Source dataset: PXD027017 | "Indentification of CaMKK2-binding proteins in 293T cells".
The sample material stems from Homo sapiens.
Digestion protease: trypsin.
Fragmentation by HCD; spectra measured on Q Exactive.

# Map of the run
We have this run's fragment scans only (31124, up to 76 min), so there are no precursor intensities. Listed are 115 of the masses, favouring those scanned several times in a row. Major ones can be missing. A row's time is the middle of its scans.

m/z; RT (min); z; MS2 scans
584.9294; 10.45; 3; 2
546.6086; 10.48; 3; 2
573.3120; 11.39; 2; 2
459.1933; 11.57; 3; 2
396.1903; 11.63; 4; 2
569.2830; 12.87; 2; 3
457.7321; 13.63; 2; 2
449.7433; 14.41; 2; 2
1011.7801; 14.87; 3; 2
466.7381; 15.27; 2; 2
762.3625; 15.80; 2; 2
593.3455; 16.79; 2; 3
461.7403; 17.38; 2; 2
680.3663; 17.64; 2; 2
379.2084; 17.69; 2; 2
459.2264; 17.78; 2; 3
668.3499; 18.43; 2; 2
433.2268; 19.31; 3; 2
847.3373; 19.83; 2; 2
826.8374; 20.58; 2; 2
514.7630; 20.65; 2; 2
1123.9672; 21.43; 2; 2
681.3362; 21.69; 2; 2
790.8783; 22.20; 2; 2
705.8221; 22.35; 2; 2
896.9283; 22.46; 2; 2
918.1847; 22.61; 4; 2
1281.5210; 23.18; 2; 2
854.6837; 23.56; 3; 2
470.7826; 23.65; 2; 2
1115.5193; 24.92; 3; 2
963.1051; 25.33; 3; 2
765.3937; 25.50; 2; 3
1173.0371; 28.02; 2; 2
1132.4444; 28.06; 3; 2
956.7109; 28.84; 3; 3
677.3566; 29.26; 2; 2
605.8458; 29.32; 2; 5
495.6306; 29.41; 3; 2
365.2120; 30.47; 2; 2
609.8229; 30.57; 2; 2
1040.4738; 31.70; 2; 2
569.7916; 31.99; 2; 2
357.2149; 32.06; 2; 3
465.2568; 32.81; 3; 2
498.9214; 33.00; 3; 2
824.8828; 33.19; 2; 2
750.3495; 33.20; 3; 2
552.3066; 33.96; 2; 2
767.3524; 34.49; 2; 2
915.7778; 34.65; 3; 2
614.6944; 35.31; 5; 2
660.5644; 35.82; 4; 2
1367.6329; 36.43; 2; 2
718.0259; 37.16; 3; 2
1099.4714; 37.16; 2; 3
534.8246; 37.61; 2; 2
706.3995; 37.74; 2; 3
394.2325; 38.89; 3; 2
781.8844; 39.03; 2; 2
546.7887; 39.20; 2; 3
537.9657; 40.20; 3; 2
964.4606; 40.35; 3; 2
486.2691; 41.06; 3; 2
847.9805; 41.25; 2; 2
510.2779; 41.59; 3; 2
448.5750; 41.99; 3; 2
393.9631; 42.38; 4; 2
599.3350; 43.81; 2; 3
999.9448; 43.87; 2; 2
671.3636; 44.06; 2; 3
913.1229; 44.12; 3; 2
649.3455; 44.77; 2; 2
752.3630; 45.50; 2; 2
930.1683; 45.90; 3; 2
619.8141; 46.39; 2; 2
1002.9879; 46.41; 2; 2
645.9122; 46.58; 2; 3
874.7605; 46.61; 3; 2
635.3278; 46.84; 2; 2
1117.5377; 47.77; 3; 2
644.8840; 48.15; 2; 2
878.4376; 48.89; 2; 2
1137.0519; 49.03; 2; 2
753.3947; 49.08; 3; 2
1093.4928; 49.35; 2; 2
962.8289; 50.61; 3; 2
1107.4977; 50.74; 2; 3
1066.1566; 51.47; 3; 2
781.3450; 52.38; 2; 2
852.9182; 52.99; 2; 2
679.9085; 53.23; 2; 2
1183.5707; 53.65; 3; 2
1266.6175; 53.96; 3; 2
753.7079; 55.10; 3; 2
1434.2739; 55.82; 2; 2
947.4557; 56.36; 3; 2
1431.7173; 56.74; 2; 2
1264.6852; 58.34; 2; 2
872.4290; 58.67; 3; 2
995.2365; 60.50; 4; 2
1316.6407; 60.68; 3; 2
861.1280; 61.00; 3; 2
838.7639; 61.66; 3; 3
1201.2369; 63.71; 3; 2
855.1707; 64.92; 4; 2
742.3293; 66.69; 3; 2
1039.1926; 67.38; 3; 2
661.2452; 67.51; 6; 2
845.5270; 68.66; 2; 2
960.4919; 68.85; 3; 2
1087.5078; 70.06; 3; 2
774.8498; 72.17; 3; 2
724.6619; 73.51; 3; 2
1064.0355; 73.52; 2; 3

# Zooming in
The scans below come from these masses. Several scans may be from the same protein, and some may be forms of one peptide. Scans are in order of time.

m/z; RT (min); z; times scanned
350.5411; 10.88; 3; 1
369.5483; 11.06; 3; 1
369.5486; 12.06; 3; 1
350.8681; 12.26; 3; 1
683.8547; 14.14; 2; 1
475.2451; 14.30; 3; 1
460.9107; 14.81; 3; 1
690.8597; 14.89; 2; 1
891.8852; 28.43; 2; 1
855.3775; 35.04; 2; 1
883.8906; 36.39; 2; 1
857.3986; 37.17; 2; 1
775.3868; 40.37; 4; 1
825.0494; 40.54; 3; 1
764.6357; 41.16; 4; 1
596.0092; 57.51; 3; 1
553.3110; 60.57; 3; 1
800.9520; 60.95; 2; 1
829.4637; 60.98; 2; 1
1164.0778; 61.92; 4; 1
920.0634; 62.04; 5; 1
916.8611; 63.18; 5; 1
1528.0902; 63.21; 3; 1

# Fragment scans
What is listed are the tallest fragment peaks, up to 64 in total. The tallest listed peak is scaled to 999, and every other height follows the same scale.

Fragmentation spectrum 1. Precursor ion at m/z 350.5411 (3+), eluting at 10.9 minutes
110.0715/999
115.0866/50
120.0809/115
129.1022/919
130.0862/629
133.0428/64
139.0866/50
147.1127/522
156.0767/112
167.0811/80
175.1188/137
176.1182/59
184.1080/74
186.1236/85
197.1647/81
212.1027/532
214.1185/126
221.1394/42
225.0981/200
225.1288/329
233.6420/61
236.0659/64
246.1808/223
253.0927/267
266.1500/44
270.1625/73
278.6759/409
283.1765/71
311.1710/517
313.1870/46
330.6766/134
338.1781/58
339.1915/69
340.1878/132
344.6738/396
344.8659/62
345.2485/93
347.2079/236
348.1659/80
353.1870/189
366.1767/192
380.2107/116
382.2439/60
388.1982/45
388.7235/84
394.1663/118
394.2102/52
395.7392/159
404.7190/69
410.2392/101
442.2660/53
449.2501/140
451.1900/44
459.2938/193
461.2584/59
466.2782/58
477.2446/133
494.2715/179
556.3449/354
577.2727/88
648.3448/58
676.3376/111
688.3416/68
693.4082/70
Peaks accounted for: 147.1127 is y1+; 246.1808 is y2+; 345.2485 is y3+; 459.2938 is y4+; 556.3449 is y5+; 278.6759 is y5++; 693.4082 is y6+; 347.2079 is y6++; 404.7190 is y7++; 461.2584 is y8++; 494.2715 is b4+; 353.1870 is b6++; 129.1022 is y1-H2O+; 130.0862 is y1-NH3+; 442.2660 is y4-NH3+; 270.1625 is y5-NH3++; 340.1878 is b3-NH3+; 477.2446 is b4-NH3+; 688.3416 is b6-NH3+; 344.6738 is b6-NH3++; 394.2102 is b7-NH3++; 466.2782 is a4+; 344.8659 is precursor-NH3+++; 184.1080 is internal PN-CO; 186.1236 is internal NV-CO; 212.1027 is internal PN; 214.1185 is internal NV; 225.0981 is internal DH-CO; 253.0927 is internal DH; 311.1710 is internal PNV; 313.1870 is internal NVV; 366.1767 is internal LDH; 410.2392 is internal PNVV; 110.0715 is Imm-H
Suggested sequence: KLDHPNVVK
Estimated probability: 0.99
Alternatives: none

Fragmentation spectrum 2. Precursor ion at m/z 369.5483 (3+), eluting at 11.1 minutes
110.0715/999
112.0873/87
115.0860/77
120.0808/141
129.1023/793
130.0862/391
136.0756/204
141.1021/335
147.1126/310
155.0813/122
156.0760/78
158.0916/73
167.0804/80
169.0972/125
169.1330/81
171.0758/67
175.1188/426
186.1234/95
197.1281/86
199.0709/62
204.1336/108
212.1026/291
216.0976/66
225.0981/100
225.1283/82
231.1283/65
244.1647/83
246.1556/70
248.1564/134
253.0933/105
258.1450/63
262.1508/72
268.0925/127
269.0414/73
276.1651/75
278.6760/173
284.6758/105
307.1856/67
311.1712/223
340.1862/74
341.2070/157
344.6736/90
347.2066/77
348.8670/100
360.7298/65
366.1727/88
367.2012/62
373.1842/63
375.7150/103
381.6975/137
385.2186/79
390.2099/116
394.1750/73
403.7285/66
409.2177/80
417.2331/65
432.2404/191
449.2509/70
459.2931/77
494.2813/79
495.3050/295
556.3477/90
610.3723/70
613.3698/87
Peaks accounted for: 147.1126 is y1+; 459.2931 is y4+; 556.3477 is y5+; 278.6760 is y5++; 347.2066 is y6++; 381.6975 is b6++; 129.1023 is y1-H2O+; 130.0862 is y1-NH3+; 141.1021 is b2-H2O++; 373.1842 is b6-NH3++; 311.1712 is internal PNV; 110.0715 is Imm-H
Suggested sequence: K[Carbamidomethyl]LDHPNVVK
Estimated probability: 0.40
Alternatives: [Carbamidomethyl]-KLDHPNVVK, probability 0.20; KLDH[Carbamidomethyl]PNVVK, probability 0.10
Too few site-determining ions to place the modification firmly.

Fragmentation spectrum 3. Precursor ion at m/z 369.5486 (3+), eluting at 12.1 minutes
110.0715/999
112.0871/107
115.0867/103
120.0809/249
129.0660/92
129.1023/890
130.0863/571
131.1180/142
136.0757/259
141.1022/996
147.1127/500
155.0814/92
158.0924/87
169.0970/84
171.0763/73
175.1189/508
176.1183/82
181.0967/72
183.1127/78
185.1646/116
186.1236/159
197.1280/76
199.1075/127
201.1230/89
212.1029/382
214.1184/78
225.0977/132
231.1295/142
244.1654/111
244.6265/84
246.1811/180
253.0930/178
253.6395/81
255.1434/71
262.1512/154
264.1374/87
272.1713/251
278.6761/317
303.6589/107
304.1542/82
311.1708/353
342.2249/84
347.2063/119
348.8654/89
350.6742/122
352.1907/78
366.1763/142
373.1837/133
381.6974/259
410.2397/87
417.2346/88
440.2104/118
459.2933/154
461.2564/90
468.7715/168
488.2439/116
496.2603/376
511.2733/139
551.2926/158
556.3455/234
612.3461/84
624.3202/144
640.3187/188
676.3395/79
Compared with scan 1, this peptide measures about 57.02 Da heavier. Recurring here: that scan's y1+, y2+, y4+, y5+, y5++, y6++ and y8++. Shifted by that mass, divided by the ion's charge: scan 1's b4+ to 551.2926, b6++ to 381.6974.
Peaks accounted for: 147.1127 is y1+; 246.1811 is y2+; 459.2933 is y4+; 556.3455 is y5+; 278.6761 is y5++; 347.2063 is y6++; 461.2564 is y8++; 551.2926 is b4+; 381.6974 is b6++; 129.1023 is y1-H2O+; 130.0863 is y1-NH3+; 141.1022 is b2-H2O++; 199.1075 is b3-NH3++; 373.1837 is b6-NH3++; 311.1708 is internal PNV; 366.1763 is internal LDH; 410.2397 is internal PNVV; 110.0715 is Imm-H
Suggested sequence: K[Carbamidomethyl]LDHPNVVK
Estimated probability: 0.55
Alternatives: [Carbamidomethyl]-KLDHPNVVK, probability 0.30
Too few site-determining ions to place the modification firmly.

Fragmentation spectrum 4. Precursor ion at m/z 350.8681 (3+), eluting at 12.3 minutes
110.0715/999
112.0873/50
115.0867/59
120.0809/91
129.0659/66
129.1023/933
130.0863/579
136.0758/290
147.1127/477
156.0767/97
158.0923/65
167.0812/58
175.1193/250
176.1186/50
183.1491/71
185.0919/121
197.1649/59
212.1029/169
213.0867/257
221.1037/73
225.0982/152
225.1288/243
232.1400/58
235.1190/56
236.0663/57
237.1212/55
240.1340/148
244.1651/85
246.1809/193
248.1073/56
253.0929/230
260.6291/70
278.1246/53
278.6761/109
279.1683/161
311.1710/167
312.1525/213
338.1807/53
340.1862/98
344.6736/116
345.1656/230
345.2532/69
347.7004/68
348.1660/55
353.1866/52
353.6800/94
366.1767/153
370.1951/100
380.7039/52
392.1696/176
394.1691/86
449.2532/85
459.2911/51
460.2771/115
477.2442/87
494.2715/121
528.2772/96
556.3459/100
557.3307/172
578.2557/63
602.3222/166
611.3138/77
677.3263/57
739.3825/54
Compared with scan 1, this peptide measures about 0.98 Da heavier. Recurring here: scan 1's b4+, y1+, y2+ and y3+. Shifted by that mass, divided by the ion's charge: scan 1's b6++ to 353.6800, y4+ to 460.2771, y5+ to 557.3307, y5++ to 279.1683, y6++ to 347.7004.
Peaks accounted for: 147.1127 is y1+; 246.1809 is y2+; 345.2532 is y3+; 460.2771 is y4+; 557.3307 is y5+; 279.1683 is y5++; 347.7004 is y6++; 494.2715 is b4+; 353.6800 is b6++; 129.1023 is y1-H2O+; 130.0863 is y1-NH3+; 340.1862 is b3-NH3+; 477.2442 is b4-NH3+; 344.6736 is b6-H2O++; 345.1656 is b6-NH3++; 366.1767 is internal LDH; 110.0715 is Imm-H
Suggested sequence: KLDHPN[Deamidated]VVK
Estimated probability: 0.98
Alternatives: none

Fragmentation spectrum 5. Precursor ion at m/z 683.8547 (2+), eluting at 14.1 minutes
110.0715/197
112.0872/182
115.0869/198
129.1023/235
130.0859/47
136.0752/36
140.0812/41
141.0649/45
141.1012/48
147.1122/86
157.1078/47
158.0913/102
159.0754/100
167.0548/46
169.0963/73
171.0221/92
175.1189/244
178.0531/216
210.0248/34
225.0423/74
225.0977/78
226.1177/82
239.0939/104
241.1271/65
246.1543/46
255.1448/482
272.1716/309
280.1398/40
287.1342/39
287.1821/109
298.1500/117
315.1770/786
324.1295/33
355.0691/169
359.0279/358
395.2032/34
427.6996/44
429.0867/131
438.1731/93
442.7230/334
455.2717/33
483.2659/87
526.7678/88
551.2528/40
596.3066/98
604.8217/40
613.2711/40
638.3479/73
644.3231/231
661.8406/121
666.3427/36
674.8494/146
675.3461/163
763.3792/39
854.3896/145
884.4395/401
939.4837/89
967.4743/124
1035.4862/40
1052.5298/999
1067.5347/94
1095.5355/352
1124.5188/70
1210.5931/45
Peaks accounted for: 175.1189 is y1+; 272.1716 is y2+; 884.4395 is y8+; 442.7230 is y8++; 1052.5298 is y10+; 526.7678 is y10++; 604.8217 is y11++; 159.0754 is b2+; 315.1770 is b3+; 483.2659 is b5+; 854.3896 is b9+; 427.6996 is b9++; 967.4743 is b10+; 1095.5355 is b11+; 157.1078 is y1-H2O+; 158.0913 is y1-NH3+; 255.1448 is y2-NH3+; 596.3066 is y11-NH3++; 141.0649 is b2-H2O+; 298.1500 is b3-NH3+; 395.2032 is b4-NH3+; 287.1821 is a3+; 455.2717 is a5+; 939.4837 is a10+; 1067.5347 is a11+; 674.8494 is precursor-H2O++; 675.3461 is precursor-NH3++; 141.1012 is internal PA-CO; 169.0963 is internal PA; 226.1177 is internal QP; 613.2711 is internal PGGC[Carbamidomethyl]IQ; 112.0872 is Imm-R-NH3
Suggested sequence: GTRPAPGGC[Carbamidomethyl]IQPR
Estimated probability: 0.99
Alternatives: none

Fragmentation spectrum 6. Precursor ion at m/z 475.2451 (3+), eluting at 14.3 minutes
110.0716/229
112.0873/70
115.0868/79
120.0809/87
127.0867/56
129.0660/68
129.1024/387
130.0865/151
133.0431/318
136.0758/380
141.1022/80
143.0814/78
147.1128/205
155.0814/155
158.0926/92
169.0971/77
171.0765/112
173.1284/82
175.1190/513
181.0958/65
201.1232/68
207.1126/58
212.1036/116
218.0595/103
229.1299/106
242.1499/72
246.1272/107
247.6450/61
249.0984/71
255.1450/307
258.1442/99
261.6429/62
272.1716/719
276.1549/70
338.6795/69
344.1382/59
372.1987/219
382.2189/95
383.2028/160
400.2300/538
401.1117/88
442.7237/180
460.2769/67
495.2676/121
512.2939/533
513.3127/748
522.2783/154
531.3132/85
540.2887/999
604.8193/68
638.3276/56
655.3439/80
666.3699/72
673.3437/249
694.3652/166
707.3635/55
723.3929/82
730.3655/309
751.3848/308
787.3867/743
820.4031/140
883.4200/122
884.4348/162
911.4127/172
Compared with scan 5, this peptide measures about 57.02 Da heavier. The peaks in common include scan 5's y1+, y2+, y8+, y8++ and y11++. Shifted by that mass: scan 5's b3+ to 372.1987, b5+ to 540.2887, b9+ to 911.4127.
Peaks accounted for: 175.1190 is y1+; 272.1716 is y2+; 400.2300 is y3+; 513.3127 is y4+; 673.3437 is y5+; 730.3655 is y6+; 787.3867 is y7+; 884.4348 is y8+; 442.7237 is y8++; 604.8193 is y11++; 655.3439 is y12++; 372.1987 is b3+; 540.2887 is b5+; 694.3652 is b7+; 751.3848 is b8+; 911.4127 is b9+; 158.0926 is y1-NH3+; 255.1450 is y2-NH3+; 382.2189 is y3-H2O+; 383.2028 is y3-NH3+; 522.2783 is b5-H2O+; 261.6429 is b5-H2O++; 338.6795 is b7-H2O++; 512.2939 is a5+; 666.3699 is a7+; 723.3929 is a8+; 883.4200 is a9+; 127.0867 is internal PG-CO; 141.1022 is internal PA-CO; 155.0814 is internal PG; 169.0971 is internal PA; 212.1036 is internal PGG; 218.0595 is internal GC[Carbamidomethyl]; 242.1499 is internal IQ; 112.0873 is Imm-R-NH3; 133.0431 is Imm-C(cam)
Suggested sequence: [Carbamidomethyl]-GTRPAPGGC[Carbamidomethyl]IQPR
Estimated probability: 0.90
Alternatives: none

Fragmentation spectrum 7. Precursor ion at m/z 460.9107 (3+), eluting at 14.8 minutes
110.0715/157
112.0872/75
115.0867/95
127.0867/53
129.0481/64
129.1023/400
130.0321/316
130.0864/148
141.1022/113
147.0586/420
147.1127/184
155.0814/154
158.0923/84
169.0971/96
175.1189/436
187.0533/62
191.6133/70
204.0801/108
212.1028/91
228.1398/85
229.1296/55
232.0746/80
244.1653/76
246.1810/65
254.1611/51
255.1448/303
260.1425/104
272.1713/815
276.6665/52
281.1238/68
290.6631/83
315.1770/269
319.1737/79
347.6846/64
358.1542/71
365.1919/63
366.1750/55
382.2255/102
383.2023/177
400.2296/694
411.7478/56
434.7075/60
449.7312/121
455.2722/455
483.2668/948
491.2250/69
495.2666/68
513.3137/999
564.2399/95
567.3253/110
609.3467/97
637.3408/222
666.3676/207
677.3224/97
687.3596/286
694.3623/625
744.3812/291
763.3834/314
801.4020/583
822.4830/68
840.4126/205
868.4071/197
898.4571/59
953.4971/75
Relative to scan 5, this peptide measures about 14.02 Da heavier. The peaks in common include that scan's b3+, b5+, y1+ and y2+. Shifted by that mass, divided by the ion's charge: scan 5's b9+ to 868.4071, b9++ to 434.7075, y8+ to 898.4571, y8++ to 449.7312.
Peaks accounted for: 175.1189 is y1+; 272.1713 is y2+; 400.2296 is y3+; 513.3137 is y4+; 687.3596 is y5+; 744.3812 is y6+; 801.4020 is y7+; 898.4571 is y8+; 449.7312 is y8++; 315.1770 is b3+; 158.0923 is b3++; 483.2668 is b5+; 290.6631 is b6++; 637.3408 is b7+; 319.1737 is b7++; 694.3623 is b8+; 347.6846 is b8++; 868.4071 is b9+; 434.7075 is b9++; 254.1611 is y2-H2O+; 255.1448 is y2-NH3+; 383.2023 is y3-NH3+; 455.2722 is a5+; 609.3467 is a7+; 666.3676 is a8+; 840.4126 is a9+; 127.0867 is internal PG-CO; 141.1022 is internal PA-CO; 155.0814 is internal PG; 169.0971 is internal PA; 204.0801 is internal GC[Propionamide]-CO; 212.1028 is internal PGG; 232.0746 is internal GC[Propionamide]; 112.0872 is Imm-R-NH3
Suggested sequence: GTRPAPGGC[Propionamide]IQPR
Estimated probability: 0.90
Alternatives: none

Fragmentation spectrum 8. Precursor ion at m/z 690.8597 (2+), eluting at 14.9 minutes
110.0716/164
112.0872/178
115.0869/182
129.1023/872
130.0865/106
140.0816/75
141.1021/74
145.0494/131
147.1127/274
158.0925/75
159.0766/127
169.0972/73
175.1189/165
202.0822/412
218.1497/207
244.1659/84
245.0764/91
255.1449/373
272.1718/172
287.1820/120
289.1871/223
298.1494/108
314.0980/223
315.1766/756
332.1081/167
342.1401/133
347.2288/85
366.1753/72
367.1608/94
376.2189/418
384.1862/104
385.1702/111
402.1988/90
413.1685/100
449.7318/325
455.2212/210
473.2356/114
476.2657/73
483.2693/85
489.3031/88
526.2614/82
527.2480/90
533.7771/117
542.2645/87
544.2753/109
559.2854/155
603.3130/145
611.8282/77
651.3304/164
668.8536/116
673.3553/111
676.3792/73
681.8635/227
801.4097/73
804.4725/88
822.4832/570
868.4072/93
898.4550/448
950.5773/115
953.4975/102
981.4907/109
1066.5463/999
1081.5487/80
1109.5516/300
Same neutral mass as scan 7, in a different charge state and at about the same time. The peaks in common include scan 7's b3+, b5+, b9+, y1+, y2+, y7+, y8+ and y8++.
Peaks accounted for: 175.1189 is y1+; 272.1718 is y2+; 801.4097 is y7+; 898.4550 is y8+; 449.7318 is y8++; 1066.5463 is y10+; 533.7771 is y10++; 611.8282 is y11++; 159.0766 is b2+; 315.1766 is b3+; 483.2693 is b5+; 868.4072 is b9+; 981.4907 is b10+; 1109.5516 is b11+; 158.0925 is y1-NH3+; 255.1449 is y2-NH3+; 603.3130 is y11-NH3++; 298.1494 is b3-NH3+; 287.1820 is a3+; 953.4975 is a10+; 681.8635 is precursor-H2O++; 141.1021 is internal PA-CO; 169.0972 is internal PA; 112.0872 is Imm-R-NH3
Suggested sequence: GTRPAPGGC[Propionamide]IQPR
Estimated probability: 0.70
Alternatives: none

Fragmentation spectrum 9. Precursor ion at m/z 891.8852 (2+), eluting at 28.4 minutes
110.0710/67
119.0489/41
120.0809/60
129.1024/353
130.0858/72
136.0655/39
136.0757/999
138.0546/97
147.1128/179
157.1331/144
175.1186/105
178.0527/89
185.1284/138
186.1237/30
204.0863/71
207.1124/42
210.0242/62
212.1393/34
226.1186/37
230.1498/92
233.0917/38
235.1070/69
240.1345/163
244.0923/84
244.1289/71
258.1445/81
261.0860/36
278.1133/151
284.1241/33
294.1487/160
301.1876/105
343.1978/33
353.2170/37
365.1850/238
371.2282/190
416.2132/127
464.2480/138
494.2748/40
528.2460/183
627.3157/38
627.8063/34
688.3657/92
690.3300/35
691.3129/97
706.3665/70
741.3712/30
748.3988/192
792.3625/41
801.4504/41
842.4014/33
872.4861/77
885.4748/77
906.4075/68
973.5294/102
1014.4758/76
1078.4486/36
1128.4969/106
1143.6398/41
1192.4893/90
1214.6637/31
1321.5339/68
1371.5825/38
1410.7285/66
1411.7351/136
Peaks accounted for: 147.1128 is y1+; 294.1487 is y2+; 365.1850 is y3+; 528.2460 is y4+; 691.3129 is y5+; 792.3625 is y6+; 906.4075 is y7+; 1078.4486 is y8+; 1192.4893 is y9+; 1321.5339 is y10+; 185.1284 is b2+; 129.1024 is y1-H2O+; 130.0858 is y1-NH3+; 230.1498 is y2-CH4SO+; 301.1876 is y3-CH4SO+; 464.2480 is y4-CH4SO+; 627.3157 is y5-CH4SO+; 842.4014 is y7-CH4SO+; 1128.4969 is y9-CH4SO+; 1371.5825 is y11-CH4SO+; 157.1331 is a2+; 136.0757 is Imm-Y
Suggested sequence: LAYNEND[Carbamidomethyl]NTYYAM[Oxidation]K
Estimated probability: 0.90
Alternatives: none

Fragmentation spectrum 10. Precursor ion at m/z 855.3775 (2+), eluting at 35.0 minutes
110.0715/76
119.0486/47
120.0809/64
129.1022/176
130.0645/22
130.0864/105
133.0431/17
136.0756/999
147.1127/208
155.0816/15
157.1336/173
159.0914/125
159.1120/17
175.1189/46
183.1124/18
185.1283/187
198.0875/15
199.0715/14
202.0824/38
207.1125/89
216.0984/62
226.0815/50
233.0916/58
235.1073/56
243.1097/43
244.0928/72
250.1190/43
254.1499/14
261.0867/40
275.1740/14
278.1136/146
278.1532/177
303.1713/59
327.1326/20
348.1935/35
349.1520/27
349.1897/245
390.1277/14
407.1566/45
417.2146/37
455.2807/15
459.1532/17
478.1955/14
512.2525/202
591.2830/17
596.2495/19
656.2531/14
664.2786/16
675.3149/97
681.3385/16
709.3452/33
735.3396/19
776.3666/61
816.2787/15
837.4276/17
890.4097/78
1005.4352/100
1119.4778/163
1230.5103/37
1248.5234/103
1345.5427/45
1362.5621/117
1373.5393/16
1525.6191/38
Relative to scan 9, this peptide measures about 73.02 Da lighter. Shared peaks include that scan's b2+ and y1+. Moved by the same mass: scan 9's y8+ to 1005.4352, y9+ to 1119.4778, y10+ to 1248.5234.
Peaks accounted for: 147.1127 is y1+; 278.1532 is y2+; 349.1897 is y3+; 512.2525 is y4+; 675.3149 is y5+; 776.3666 is y6+; 890.4097 is y7+; 1005.4352 is y8+; 1119.4778 is y9+; 1248.5234 is y10+; 1362.5621 is y11+; 1525.6191 is y12+; 185.1283 is b2+; 348.1935 is b3+; 591.2830 is b5+; 129.1022 is y1-H2O+; 130.0864 is y1-NH3+; 1230.5103 is y10-H2O+; 1345.5427 is y11-NH3+; 157.1336 is a2+; 198.0875 is internal NT-H2O; 207.1125 is internal AY-CO; 216.0984 is internal NT; 226.0815 is internal NE-H2O; 235.1073 is internal AY; 244.0928 is internal NE; 250.1190 is internal YN-CO; 278.1136 is internal YN; 327.1326 is internal YY; 349.1520 is internal AYN; 407.1566 is internal YNE; 478.1955 is internal AYNE; 136.0756 is Imm-Y
Suggested sequence: LAYNENDNTYYAMK
Estimated probability: 0.99
Alternatives: none

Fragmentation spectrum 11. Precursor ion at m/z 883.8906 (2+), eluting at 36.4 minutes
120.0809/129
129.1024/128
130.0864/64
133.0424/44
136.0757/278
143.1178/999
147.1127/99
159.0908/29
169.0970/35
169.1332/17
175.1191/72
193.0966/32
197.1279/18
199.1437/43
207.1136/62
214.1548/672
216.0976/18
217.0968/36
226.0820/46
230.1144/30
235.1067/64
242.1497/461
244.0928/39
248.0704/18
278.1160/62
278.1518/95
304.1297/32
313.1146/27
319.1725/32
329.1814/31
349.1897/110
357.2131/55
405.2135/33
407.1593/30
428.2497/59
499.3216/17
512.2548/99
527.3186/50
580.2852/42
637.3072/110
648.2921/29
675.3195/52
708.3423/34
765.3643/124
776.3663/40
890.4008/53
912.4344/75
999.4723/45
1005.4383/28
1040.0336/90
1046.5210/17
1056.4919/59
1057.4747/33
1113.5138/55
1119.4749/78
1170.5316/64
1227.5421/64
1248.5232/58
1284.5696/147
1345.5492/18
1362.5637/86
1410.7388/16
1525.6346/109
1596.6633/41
Relative to scan 10, the neutral mass is about 57.03 Da heavier. Recurring here: that scan's y5+, y6+, y7+, y8+, y9+, y10+, y11+ and y12+. Shifted by that mass: scan 10's b2+ to 242.1497, b3+ to 405.2135.
Peaks accounted for: 147.1127 is y1+; 278.1518 is y2+; 349.1897 is y3+; 512.2548 is y4+; 675.3195 is y5+; 776.3663 is y6+; 890.4008 is y7+; 1005.4383 is y8+; 1119.4749 is y9+; 1248.5232 is y10+; 1362.5637 is y11+; 1525.6346 is y12+; 1596.6633 is y13+; 242.1497 is b2+; 405.2135 is b3+; 648.2921 is b5+; 129.1024 is y1-H2O+; 130.0864 is y1-NH3+; 1345.5492 is y11-NH3+; 143.1178 is a1+; 214.1548 is a2+; 207.1136 is internal AY-CO; 216.0976 is internal NT; 226.0820 is internal NE-H2O; 235.1067 is internal AY; 244.0928 is internal NE; 278.1160 is internal YN; 407.1593 is internal YNE; 136.0757 is Imm-Y
Suggested sequence: [Carbamidomethyl]-LAYNENDNTYYAMK
Estimated probability: 0.85
Alternatives: none

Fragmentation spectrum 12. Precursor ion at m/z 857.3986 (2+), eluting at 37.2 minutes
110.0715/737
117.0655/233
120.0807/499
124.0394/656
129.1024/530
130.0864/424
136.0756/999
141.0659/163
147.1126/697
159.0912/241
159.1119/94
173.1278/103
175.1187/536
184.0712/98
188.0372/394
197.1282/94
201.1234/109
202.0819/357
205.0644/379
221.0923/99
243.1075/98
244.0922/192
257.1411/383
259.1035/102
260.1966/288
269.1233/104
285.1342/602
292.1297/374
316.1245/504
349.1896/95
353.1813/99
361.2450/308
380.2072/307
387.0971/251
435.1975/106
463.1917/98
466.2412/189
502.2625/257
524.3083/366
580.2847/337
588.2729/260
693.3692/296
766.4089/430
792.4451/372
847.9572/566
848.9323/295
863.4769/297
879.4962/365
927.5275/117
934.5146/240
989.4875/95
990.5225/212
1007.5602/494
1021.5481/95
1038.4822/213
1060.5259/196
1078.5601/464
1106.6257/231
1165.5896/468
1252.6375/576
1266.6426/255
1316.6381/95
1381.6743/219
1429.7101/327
Peaks accounted for: 147.1126 is y1+; 260.1966 is y2+; 361.2450 is y3+; 524.3083 is y4+; 766.4089 is y6+; 879.4962 is y7+; 1007.5602 is y8+; 1106.6257 is y9+; 1266.6426 is y10+; 1381.6743 is y11+; 205.0644 is b2+; 129.1024 is y1-H2O+; 130.0864 is y1-NH3+; 990.5225 is y8-NH3+; 141.0659 is b2-CH4SO+; 269.1233 is b3-CH4SO+; 136.0756 is Imm-Y
Suggested sequence: GM[Oxidation]QDC[Carbamidomethyl]VQLNQYTLK
Estimated probability: 0.99
Alternatives: none

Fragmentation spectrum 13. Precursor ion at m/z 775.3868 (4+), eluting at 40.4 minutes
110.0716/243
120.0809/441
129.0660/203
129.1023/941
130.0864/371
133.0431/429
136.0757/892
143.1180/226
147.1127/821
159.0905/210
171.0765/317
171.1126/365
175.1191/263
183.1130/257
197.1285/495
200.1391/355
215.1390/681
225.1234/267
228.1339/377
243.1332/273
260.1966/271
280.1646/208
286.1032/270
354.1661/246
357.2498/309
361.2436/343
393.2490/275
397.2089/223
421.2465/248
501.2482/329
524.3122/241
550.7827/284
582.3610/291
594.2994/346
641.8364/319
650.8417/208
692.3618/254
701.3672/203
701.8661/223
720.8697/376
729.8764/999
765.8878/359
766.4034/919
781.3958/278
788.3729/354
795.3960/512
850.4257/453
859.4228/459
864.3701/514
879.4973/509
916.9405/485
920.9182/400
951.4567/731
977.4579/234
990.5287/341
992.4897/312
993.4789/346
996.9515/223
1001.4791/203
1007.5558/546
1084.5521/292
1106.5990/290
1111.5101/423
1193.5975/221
Peaks accounted for: 147.1127 is y1+; 260.1966 is y2+; 361.2436 is y3+; 524.3122 is y4+; 766.4034 is y6+; 879.4973 is y7+; 1007.5558 is y8+; 1001.4791 is b8+; 501.2482 is b8++; 550.7827 is b9++; 594.2994 is b10++; 650.8417 is b11++; 701.3672 is b12++; 729.8764 is b13++; 795.3960 is b14++; 859.4228 is b15++; 916.9405 is b16++; 996.9515 is b17++; 129.1023 is y1-H2O+; 130.0864 is y1-NH3+; 990.5287 is y8-NH3+; 641.8364 is b11-H2O++; 692.3618 is b12-H2O++; 720.8697 is b13-H2O++; 850.4257 is b15-H2O++; 197.1285 is internal IT-H2O; 200.1391 is internal VQ-CO; 215.1390 is internal IT; 228.1339 is internal VQ; 110.0716 is Imm-H; 133.0431 is Imm-C(cam); 136.0757 is Imm-Y; 701.8661 is b12++ isotope
Suggested sequence: RPTVESHH[Carbamidomethyl]VSITGMQDC[Carbamidomethyl]VQLNQYTLK
Estimated probability: 0.30
Alternatives: RPTVESH[Carbamidomethyl]HVSITGMQDC[Carbamidomethyl]VQLNQYTLK, probability 0.30; RPTVE[Carbamidomethyl]SHHVSITGMQDC[Carbamidomethyl]VQLNQYTLK, probability 0.10
Too few site-determining ions to place the modification firmly.

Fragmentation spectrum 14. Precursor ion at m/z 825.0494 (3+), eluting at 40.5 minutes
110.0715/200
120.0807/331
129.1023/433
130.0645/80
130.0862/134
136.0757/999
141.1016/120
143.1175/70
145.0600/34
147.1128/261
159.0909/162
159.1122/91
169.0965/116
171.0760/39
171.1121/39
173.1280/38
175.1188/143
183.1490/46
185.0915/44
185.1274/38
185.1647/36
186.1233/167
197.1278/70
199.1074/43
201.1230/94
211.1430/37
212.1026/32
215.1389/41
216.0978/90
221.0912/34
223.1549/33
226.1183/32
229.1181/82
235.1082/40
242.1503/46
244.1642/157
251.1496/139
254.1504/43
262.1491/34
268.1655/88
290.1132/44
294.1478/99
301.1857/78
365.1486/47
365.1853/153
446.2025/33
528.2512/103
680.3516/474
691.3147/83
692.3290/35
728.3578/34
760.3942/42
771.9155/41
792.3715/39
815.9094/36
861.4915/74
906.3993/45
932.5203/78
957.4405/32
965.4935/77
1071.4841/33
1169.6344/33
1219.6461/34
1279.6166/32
Against scan 9, the neutral mass is about 690.37 Da heavier. The peaks in common include that scan's y1+, y2+, y3+, y4+, y5+, y6+ and y7+.
Peaks accounted for: 147.1128 is y1+; 294.1478 is y2+; 365.1853 is y3+; 528.2512 is y4+; 691.3147 is y5+; 792.3715 is y6+; 906.3993 is y7+; 145.0600 is b2+; 365.1486 is b4+; 861.4915 is b8+; 932.5203 is b9+; 129.1023 is y1-H2O+; 130.0862 is y1-NH3+; 301.1857 is y3-CH4SO+; 728.3578 is y6-CH4SO+; 290.1132 is b3-H2O+; 446.2025 is b5-H2O+; 136.0757 is Imm-Y
Suggested sequence: GSYGVVK[Carbamidomethyl]LAYNENDNTYYAM[Oxidation]K
Estimated probability: 0.60
Alternatives: none

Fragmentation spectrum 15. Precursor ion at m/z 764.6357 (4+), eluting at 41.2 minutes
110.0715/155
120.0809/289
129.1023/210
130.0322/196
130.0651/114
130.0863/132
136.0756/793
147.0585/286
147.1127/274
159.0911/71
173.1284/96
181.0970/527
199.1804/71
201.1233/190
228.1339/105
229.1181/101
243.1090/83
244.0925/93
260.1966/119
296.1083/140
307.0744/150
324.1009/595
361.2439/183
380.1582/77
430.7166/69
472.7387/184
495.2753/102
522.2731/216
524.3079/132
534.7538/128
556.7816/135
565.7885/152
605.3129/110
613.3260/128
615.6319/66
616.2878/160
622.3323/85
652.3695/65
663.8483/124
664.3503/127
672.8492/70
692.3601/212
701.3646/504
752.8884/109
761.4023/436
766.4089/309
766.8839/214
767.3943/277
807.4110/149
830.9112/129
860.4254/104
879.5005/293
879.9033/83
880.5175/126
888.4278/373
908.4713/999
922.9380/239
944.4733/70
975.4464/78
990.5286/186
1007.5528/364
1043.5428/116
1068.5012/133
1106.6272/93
Compared with scan 12, this peptide measures about 1341.73 Da heavier. Recurring here: that scan's y1+, y2+, y3+, y4+, y6+, y7+, y8+ and y9+.
Peaks accounted for: 147.1127 is y1+; 260.1966 is y2+; 361.2439 is y3+; 524.3079 is y4+; 652.3695 is y5+; 766.4089 is y6+; 879.5005 is y7+; 1007.5528 is y8+; 1106.6272 is y9+; 807.4110 is b7+; 944.4733 is b8+; 472.7387 is b8++; 1043.5428 is b9+; 522.2731 is b9++; 565.7885 is b10++; 622.3323 is b11++; 672.8492 is b12++; 701.3646 is b13++; 766.8839 is b14++; 830.9112 is b15++; 888.4278 is b16++; 975.4464 is b17++; 129.1023 is y1-H2O+; 130.0863 is y1-NH3+; 990.5286 is y8-NH3+; 495.2753 is y8-H2O++; 556.7816 is b10-H2O++; 613.3260 is b11-H2O++; 663.8483 is b12-H2O++; 692.3601 is b13-H2O++; 173.1284 is internal TV-CO; 201.1233 is internal TV; 228.1339 is internal VQ; 229.1181 is internal VE; 243.1090 is internal NQ; 244.0925 is internal QD; 110.0715 is Imm-H; 136.0756 is Imm-Y; 664.3503 is b12-H2O++ isotope
Suggested sequence: RPTVESHHVSITGMQDC[Propionamide]VQLNQYTLK
Estimated probability: 0.75
Alternatives: none

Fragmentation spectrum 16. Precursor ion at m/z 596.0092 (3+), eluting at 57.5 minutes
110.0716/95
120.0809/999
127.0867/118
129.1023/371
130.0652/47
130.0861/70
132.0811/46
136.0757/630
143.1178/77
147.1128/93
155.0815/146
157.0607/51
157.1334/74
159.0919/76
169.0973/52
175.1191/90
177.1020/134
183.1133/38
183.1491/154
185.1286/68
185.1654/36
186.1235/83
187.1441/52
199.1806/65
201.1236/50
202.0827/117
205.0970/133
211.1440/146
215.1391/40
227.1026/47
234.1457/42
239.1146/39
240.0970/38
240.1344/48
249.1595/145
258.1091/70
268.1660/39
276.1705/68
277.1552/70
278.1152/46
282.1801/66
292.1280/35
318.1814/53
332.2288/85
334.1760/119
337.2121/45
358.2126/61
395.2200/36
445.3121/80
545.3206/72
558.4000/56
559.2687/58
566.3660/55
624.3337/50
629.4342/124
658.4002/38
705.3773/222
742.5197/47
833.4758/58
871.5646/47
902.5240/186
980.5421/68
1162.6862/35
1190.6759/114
Peaks accounted for: 147.1128 is y1+; 332.2288 is y2+; 445.3121 is y3+; 558.4000 is y4+; 629.4342 is y5+; 742.5197 is y6+; 871.5646 is y7+; 1162.6862 is y9+; 155.0815 is b2+; 268.1660 is b3+; 624.3337 is b6+; 129.1023 is y1-H2O+; 130.0861 is y1-NH3+; 127.0867 is a2+; 136.0757 is Imm-Y
Suggested sequence: GPIEQVYQEIAILK[Carbamidomethyl]K
Estimated probability: 0.90
Alternatives: none

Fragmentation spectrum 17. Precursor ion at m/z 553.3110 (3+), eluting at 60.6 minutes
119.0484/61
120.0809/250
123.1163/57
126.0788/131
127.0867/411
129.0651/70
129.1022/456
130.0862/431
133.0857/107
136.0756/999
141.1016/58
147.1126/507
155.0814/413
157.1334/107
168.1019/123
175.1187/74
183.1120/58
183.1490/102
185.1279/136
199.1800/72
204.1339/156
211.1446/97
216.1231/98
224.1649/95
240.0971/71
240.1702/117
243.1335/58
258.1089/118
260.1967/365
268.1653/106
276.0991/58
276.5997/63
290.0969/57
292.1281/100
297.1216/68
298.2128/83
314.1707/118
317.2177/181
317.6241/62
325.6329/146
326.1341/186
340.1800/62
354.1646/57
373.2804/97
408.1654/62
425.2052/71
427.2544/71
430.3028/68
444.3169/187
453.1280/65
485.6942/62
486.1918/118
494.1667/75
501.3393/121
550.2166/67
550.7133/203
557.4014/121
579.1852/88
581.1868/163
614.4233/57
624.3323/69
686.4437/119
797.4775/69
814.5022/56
Relative to scan 16, this peptide measures about 128.09 Da lighter. Recurring here: scan 16's b2+, b3+ and y1+.
Peaks accounted for: 147.1126 is y1+; 260.1967 is y2+; 373.2804 is y3+; 444.3169 is y4+; 557.4014 is y5+; 686.4437 is y6+; 814.5022 is y7+; 155.0814 is b2+; 268.1653 is b3+; 129.1022 is y1-H2O+; 130.0862 is y1-NH3+; 797.4775 is y7-NH3+; 127.0867 is a2+; 240.1702 is a3+; 157.1334 is internal IA-CO; 183.1490 is internal PI-CO; 185.1279 is internal IA; 211.1446 is internal PI; 240.0971 is internal QE-H2O; 243.1335 is internal EI; 258.1089 is internal QE; 292.1281 is internal YQ; 298.2128 is internal IAI; 314.1707 is internal EIA; 427.2544 is internal EIAI; 624.3323 is internal PIE[Carbamidomethyl]QV; 136.0756 is Imm-Y
Suggested sequence: GPIE[Carbamidomethyl]QVYQEIAILK
Estimated probability: 0.55
Alternatives: [Carbamidomethyl]-GPIEQVYQEIAILK, probability 0.05
Too few site-determining ions to place the modification firmly.

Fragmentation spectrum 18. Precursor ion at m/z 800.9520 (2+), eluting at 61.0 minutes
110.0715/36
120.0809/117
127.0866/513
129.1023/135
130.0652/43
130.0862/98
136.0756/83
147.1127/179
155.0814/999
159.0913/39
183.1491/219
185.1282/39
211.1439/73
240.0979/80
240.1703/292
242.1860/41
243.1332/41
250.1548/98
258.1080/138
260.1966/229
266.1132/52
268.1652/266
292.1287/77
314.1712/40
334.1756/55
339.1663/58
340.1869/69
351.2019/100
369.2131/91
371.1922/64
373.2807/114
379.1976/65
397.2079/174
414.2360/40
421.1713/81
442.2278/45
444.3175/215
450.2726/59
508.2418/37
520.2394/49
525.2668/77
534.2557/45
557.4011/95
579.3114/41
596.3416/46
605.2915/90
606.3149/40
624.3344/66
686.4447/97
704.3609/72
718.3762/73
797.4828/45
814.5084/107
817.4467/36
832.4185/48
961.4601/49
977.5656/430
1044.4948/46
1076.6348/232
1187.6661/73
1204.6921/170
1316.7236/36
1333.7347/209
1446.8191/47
Against scan 16, the neutral mass is about 185.12 Da lighter. The peaks in common include that scan's b2+, b3+, b6+ and y1+. Moved by the same mass: that scan's y3+ to 260.1966 (y2+ here), y4+ to 373.2807 (y3+ here), y5+ to 444.3175 (y4+ here), y6+ to 557.4011 (y5+ here), y7+ to 686.4447 (y6+ here).
Peaks accounted for: 147.1127 is y1+; 260.1966 is y2+; 373.2807 is y3+; 444.3175 is y4+; 557.4011 is y5+; 686.4447 is y6+; 814.5084 is y7+; 977.5656 is y8+; 1076.6348 is y9+; 1204.6921 is y10+; 1333.7347 is y11+; 1446.8191 is y12+; 155.0814 is b2+; 268.1652 is b3+; 397.2079 is b4+; 525.2668 is b5+; 624.3344 is b6+; 1044.4948 is b9+; 129.1023 is y1-H2O+; 130.0862 is y1-NH3+; 242.1860 is y2-H2O+; 797.4828 is y7-NH3+; 1187.6661 is y10-NH3+; 250.1548 is b3-H2O+; 379.1976 is b4-H2O+; 508.2418 is b5-NH3+; 127.0866 is a2+; 240.1703 is a3+; 369.2131 is a4+; 596.3416 is a6+; 183.1491 is internal PI-CO; 185.1282 is internal IA; 211.1439 is internal PI; 240.0979 is internal EQ-H2O; 243.1332 is internal IE; 258.1080 is internal EQ; 292.1287 is internal YQ; 314.1712 is internal EIA; 340.1869 is internal PIE; 371.1922 is internal IEQ; 421.1713 is internal YQE; 442.2278 is internal QEIA; 520.2394 is internal EQVY; 534.2557 is internal YQEI; 136.0756 is Imm-Y
Suggested sequence: GPIEQVYQEIAILK
Estimated probability: 0.99
Alternatives: none

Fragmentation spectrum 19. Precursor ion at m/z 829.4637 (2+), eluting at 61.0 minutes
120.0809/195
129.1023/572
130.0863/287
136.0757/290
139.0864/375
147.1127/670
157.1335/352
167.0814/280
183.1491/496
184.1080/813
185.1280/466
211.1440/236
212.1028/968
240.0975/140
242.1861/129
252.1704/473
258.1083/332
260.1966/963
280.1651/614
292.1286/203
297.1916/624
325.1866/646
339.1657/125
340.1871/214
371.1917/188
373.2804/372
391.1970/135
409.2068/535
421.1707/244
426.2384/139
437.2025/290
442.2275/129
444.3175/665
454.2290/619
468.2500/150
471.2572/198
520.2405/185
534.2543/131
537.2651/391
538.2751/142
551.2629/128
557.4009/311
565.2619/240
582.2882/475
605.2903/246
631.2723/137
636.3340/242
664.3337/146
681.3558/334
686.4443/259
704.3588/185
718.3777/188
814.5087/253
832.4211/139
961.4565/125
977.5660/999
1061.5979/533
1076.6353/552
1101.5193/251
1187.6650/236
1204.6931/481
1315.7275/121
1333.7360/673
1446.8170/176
Compared with scan 18, this peptide measures about 57.02 Da heavier. Recurring here: scan 18's y5+, y6+, y7+, y8+, y9+, y10+, y11+ and y12+. Shifted by that mass: scan 18's b2+ to 212.1028, b3+ to 325.1866, b4+ to 454.2290, b5+ to 582.2882, b6+ to 681.3558.
Peaks accounted for: 147.1127 is y1+; 260.1966 is y2+; 373.2804 is y3+; 444.3175 is y4+; 557.4009 is y5+; 686.4443 is y6+; 814.5087 is y7+; 977.5660 is y8+; 1076.6353 is y9+; 1204.6931 is y10+; 1333.7360 is y11+; 1446.8170 is y12+; 212.1028 is b2+; 325.1866 is b3+; 454.2290 is b4+; 582.2882 is b5+; 681.3558 is b6+; 1101.5193 is b9+; 129.1023 is y1-H2O+; 130.0863 is y1-NH3+; 242.1861 is y2-H2O+; 1187.6650 is y10-NH3+; 1315.7275 is y11-H2O+; 565.2619 is b5-NH3+; 664.3337 is b6-NH3+; 184.1080 is a2+; 297.1916 is a3+; 157.1335 is internal IA-CO; 183.1491 is internal PI-CO; 185.1280 is internal IA; 211.1440 is internal PI; 240.0975 is internal EQ-H2O; 258.1083 is internal EQ; 292.1286 is internal YQ; 340.1871 is internal PIE; 371.1917 is internal IEQ; 391.1970 is internal QVY; 421.1707 is internal YQE; 442.2275 is internal QEIA; 520.2405 is internal EQVY; 534.2543 is internal YQEI; 136.0757 is Imm-Y
Suggested sequence: [Carbamidomethyl]-GPIEQVYQEIAILK
Estimated probability: 0.65
Alternatives: none

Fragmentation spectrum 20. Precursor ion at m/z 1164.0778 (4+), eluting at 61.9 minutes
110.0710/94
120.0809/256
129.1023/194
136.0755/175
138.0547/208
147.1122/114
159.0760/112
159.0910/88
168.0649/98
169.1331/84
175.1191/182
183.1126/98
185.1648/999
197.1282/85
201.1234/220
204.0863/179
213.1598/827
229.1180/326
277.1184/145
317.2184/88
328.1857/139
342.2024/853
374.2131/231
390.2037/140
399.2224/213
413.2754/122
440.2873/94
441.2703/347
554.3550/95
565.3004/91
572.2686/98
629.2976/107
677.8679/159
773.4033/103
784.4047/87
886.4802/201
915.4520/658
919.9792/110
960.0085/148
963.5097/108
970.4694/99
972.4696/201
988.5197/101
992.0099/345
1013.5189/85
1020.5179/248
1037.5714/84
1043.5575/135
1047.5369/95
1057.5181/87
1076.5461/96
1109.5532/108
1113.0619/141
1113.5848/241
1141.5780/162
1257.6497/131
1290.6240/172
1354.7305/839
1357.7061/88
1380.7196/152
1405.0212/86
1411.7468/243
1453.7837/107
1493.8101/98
Peaks accounted for: no assignments
Suggested sequence: no confident match

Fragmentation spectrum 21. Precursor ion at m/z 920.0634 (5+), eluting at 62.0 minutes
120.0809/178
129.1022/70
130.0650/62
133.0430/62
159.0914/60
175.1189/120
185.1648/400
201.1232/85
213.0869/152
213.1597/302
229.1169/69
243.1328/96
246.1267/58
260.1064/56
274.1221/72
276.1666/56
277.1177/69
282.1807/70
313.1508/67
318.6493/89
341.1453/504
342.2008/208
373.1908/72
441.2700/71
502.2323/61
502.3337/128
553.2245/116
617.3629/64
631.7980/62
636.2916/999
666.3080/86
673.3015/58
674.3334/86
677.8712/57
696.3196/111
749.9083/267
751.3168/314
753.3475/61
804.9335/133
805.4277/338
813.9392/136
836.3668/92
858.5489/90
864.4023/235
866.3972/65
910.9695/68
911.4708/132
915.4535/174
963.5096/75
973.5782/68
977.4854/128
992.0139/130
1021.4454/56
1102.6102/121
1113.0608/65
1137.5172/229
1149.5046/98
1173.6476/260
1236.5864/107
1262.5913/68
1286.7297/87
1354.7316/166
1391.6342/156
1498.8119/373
Peaks accounted for: 175.1189 is y1+; 915.4535 is y8+; 1354.7316 is y12+; 677.8712 is y12++; 963.5096 is y17++; 992.0139 is y18++; 1113.0608 is y20++; 213.1597 is b2+; 342.2008 is b3+; 441.2700 is b4+; 977.4854 is b9-H2O+; 185.1648 is a2+; 341.1453 is internal PNE; 120.0809 is Imm-F
Suggested sequence: LVEVLDDPNEDHLYMVFELVNQGPVM[Oxidation]EVPTLKPLSEDQAR via the M+1 peak
Estimated probability: 0.55
Alternatives: none

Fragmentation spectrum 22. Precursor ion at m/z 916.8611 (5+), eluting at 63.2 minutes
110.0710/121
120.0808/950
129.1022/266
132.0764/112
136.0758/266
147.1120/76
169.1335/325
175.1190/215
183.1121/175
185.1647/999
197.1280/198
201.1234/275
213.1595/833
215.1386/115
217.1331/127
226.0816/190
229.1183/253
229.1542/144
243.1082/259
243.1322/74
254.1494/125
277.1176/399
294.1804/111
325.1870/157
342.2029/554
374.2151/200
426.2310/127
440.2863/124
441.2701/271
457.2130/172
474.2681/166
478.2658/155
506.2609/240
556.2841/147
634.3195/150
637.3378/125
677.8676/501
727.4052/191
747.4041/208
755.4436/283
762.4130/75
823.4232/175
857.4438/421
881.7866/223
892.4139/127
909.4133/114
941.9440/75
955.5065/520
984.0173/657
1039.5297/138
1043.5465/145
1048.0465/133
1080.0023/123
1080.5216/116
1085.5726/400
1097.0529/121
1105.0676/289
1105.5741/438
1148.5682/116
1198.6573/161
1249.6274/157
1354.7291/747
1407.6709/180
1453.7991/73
Peaks accounted for: 175.1190 is y1+; 374.2151 is y3+; 1043.5465 is y9+; 1354.7291 is y12+; 677.8676 is y12++; 1453.7991 is y13+; 727.4052 is y13++; 857.4438 is y15++; 955.5065 is y17++; 637.3378 is y17+++; 984.0173 is y18++; 1048.0465 is y19++; 1105.0676 is y20++; 213.1595 is b2+; 342.2029 is b3+; 441.2701 is b4+; 892.4139 is b15++; 941.9440 is b16++; 1080.0023 is b18++; 1039.5297 is y19-NH3++; 185.1647 is a2+; 169.1335 is internal PV-CO; 183.1121 is internal LS-H2O; 197.1280 is internal PV; 201.1234 is internal LS; 215.1386 is internal TL; 229.1183 is internal VE; 243.1082 is internal NQ; 243.1322 is internal EL; 254.1494 is internal GPV; 277.1176 is internal FE; 440.2863 is internal PTLK; 457.2130 is internal PVME; 110.0710 is Imm-H; 120.0808 is Imm-F; 136.0758 is Imm-Y; 1105.5741 is y20++ isotope
Suggested sequence: LVEVLDDPNEDHLYMVFELVNQGPVMEVPTLKPLSEDQAR via the M+1 peak
Estimated probability: 0.85
Alternatives: LVEVLDDPNEDHLYMVFELVN[Deamidated]QGPVMEVPTLKPLSEDQAR, probability 0.05
Deamidation and a 13C precursor both add about 1 Da.

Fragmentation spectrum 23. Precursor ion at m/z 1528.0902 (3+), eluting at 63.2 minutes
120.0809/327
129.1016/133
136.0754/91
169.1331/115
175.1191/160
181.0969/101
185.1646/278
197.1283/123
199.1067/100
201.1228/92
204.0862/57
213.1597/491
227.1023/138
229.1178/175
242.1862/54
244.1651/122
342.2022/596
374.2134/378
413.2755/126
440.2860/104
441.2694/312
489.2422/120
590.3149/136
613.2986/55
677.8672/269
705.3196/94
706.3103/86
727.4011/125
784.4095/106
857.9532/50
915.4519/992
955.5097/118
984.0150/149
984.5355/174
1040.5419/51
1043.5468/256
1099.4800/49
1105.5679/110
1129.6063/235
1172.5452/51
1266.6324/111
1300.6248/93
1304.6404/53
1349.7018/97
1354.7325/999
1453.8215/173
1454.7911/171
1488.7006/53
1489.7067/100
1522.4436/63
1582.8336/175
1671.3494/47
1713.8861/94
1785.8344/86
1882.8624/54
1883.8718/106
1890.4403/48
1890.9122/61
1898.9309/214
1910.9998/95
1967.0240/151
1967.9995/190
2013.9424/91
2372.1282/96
Peaks accounted for: 175.1191 is y1+; 374.2134 is y3+; 489.2422 is y4+; 705.3196 is y6+; 915.4519 is y8+; 1043.5468 is y9+; 1354.7325 is y12+; 677.8672 is y12++; 727.4011 is y13++; 1582.8336 is y14+; 1713.8861 is y15+; 955.5097 is y17++; 1967.0240 is y18+; 984.0150 is y18++; 1105.5679 is y20++; 1349.7018 is y24++; 1671.3494 is y29++; 1898.9309 is y33++; 2013.9424 is y35++; 213.1597 is b2+; 342.2022 is b3+; 441.2694 is b4+; 784.4095 is b7+; 1489.7067 is b13+; 1882.8624 is b16+; 1890.4403 is y33-NH3++; 185.1646 is a2+; 413.2755 is a4+; 169.1331 is internal PV-CO; 181.0969 is internal PT-H2O; 197.1283 is internal PV; 199.1067 is internal PT; 201.1228 is internal LS; 229.1178 is internal VE; 242.1862 is internal LK; 440.2860 is internal PTLK; 706.3103 is internal PNEDHL; 120.0809 is Imm-F; 136.0754 is Imm-Y; 1883.8718 is b16+ isotope
Suggested sequence: LVEVLDDPNEDHLYMVFELVN[Deamidated]QGPVMEVPTLKPLSEDQAR via the M+2 peak
Estimated probability: 0.55
Alternatives: LVEVLDDPNEDHLYMVFELVNQ[Deamidated]GPVMEVPTLKPLSEDQAR via the M+2 peak, probability 0.35

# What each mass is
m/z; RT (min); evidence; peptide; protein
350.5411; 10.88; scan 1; KLDHPNVVK; CAMKK2
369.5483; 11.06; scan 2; K[Carbamidomethyl]LDHPNVVK (only a guess); CAMKK2, if the peptide is right
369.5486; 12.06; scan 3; K[Carbamidomethyl]LDHPNVVK (site uncertain); CAMKK2
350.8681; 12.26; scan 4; KLDHPN[Deamidated]VVK; CAMKK2
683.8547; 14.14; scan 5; GTRPAPGGC[Carbamidomethyl]IQPR; CAMKK2
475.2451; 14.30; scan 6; [Carbamidomethyl]-GTRPAPGGC[Carbamidomethyl]IQPR; CAMKK2
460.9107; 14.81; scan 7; GTRPAPGGC[Propionamide]IQPR; CAMKK2
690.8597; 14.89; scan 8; GTRPAPGGC[Propionamide]IQPR (uncertain); CAMKK2, if the peptide is right
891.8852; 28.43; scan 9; LAYNEND[Carbamidomethyl]NTYYAM[Oxidation]K; CAMKK2
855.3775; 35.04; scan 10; LAYNENDNTYYAMK; CAMKK2
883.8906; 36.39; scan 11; [Carbamidomethyl]-LAYNENDNTYYAMK; CAMKK2
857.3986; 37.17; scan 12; GM[Oxidation]QDC[Carbamidomethyl]VQLNQYTLK; CAMKK2
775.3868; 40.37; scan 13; RPTVESHH[Carbamidomethyl]VSITGMQDC[Carbamidomethyl]VQLNQYTLK (only a guess); CAMKK2, if the peptide is right
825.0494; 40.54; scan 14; GSYGVVK[Carbamidomethyl]LAYNENDNTYYAM[Oxidation]K (uncertain); CAMKK2, if the peptide is right
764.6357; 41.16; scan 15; RPTVESHHVSITGMQDC[Propionamide]VQLNQYTLK (uncertain); CAMKK2, if the peptide is right
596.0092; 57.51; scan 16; GPIEQVYQEIAILK[Carbamidomethyl]K; CAMKK2
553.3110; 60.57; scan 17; GPIE[Carbamidomethyl]QVYQEIAILK (uncertain); CAMKK2, if the peptide is right
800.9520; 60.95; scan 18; GPIEQVYQEIAILK; CAMKK2
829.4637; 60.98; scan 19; [Carbamidomethyl]-GPIEQVYQEIAILK (uncertain); CAMKK2, if the peptide is right
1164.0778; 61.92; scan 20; unknown; -
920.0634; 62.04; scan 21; LVEVLDDPNEDHLYMVFELVNQGPVM[Oxidation]EVPTLKPLSEDQAR via the M+1 peak (uncertain); CAMKK2, if the peptide is right
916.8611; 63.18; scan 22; LVEVLDDPNEDHLYMVFELVNQGPVMEVPTLKPLSEDQAR via the M+1 peak; CAMKK2
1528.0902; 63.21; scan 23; LVEVLDDPNEDHLYMVFELVN[Deamidated]QGPVMEVPTLKPLSEDQAR via the M+2 peak (uncertain); CAMKK2

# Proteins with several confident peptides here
- Scans 1, 3, 4, 5, 6, 7, 9, 10, 11, 12, 16, 18, 22 and 23: 7 peptides of Calcium/calmodulin-dependent protein kinase kinase 2 (CAMKK2, Q96RR4). These scans cover residues 155-168, 181-194 and 215-290 of its 588 residues. Scans 2, 8, 13, 14, 15, 17, 19 and 21 may belong here too.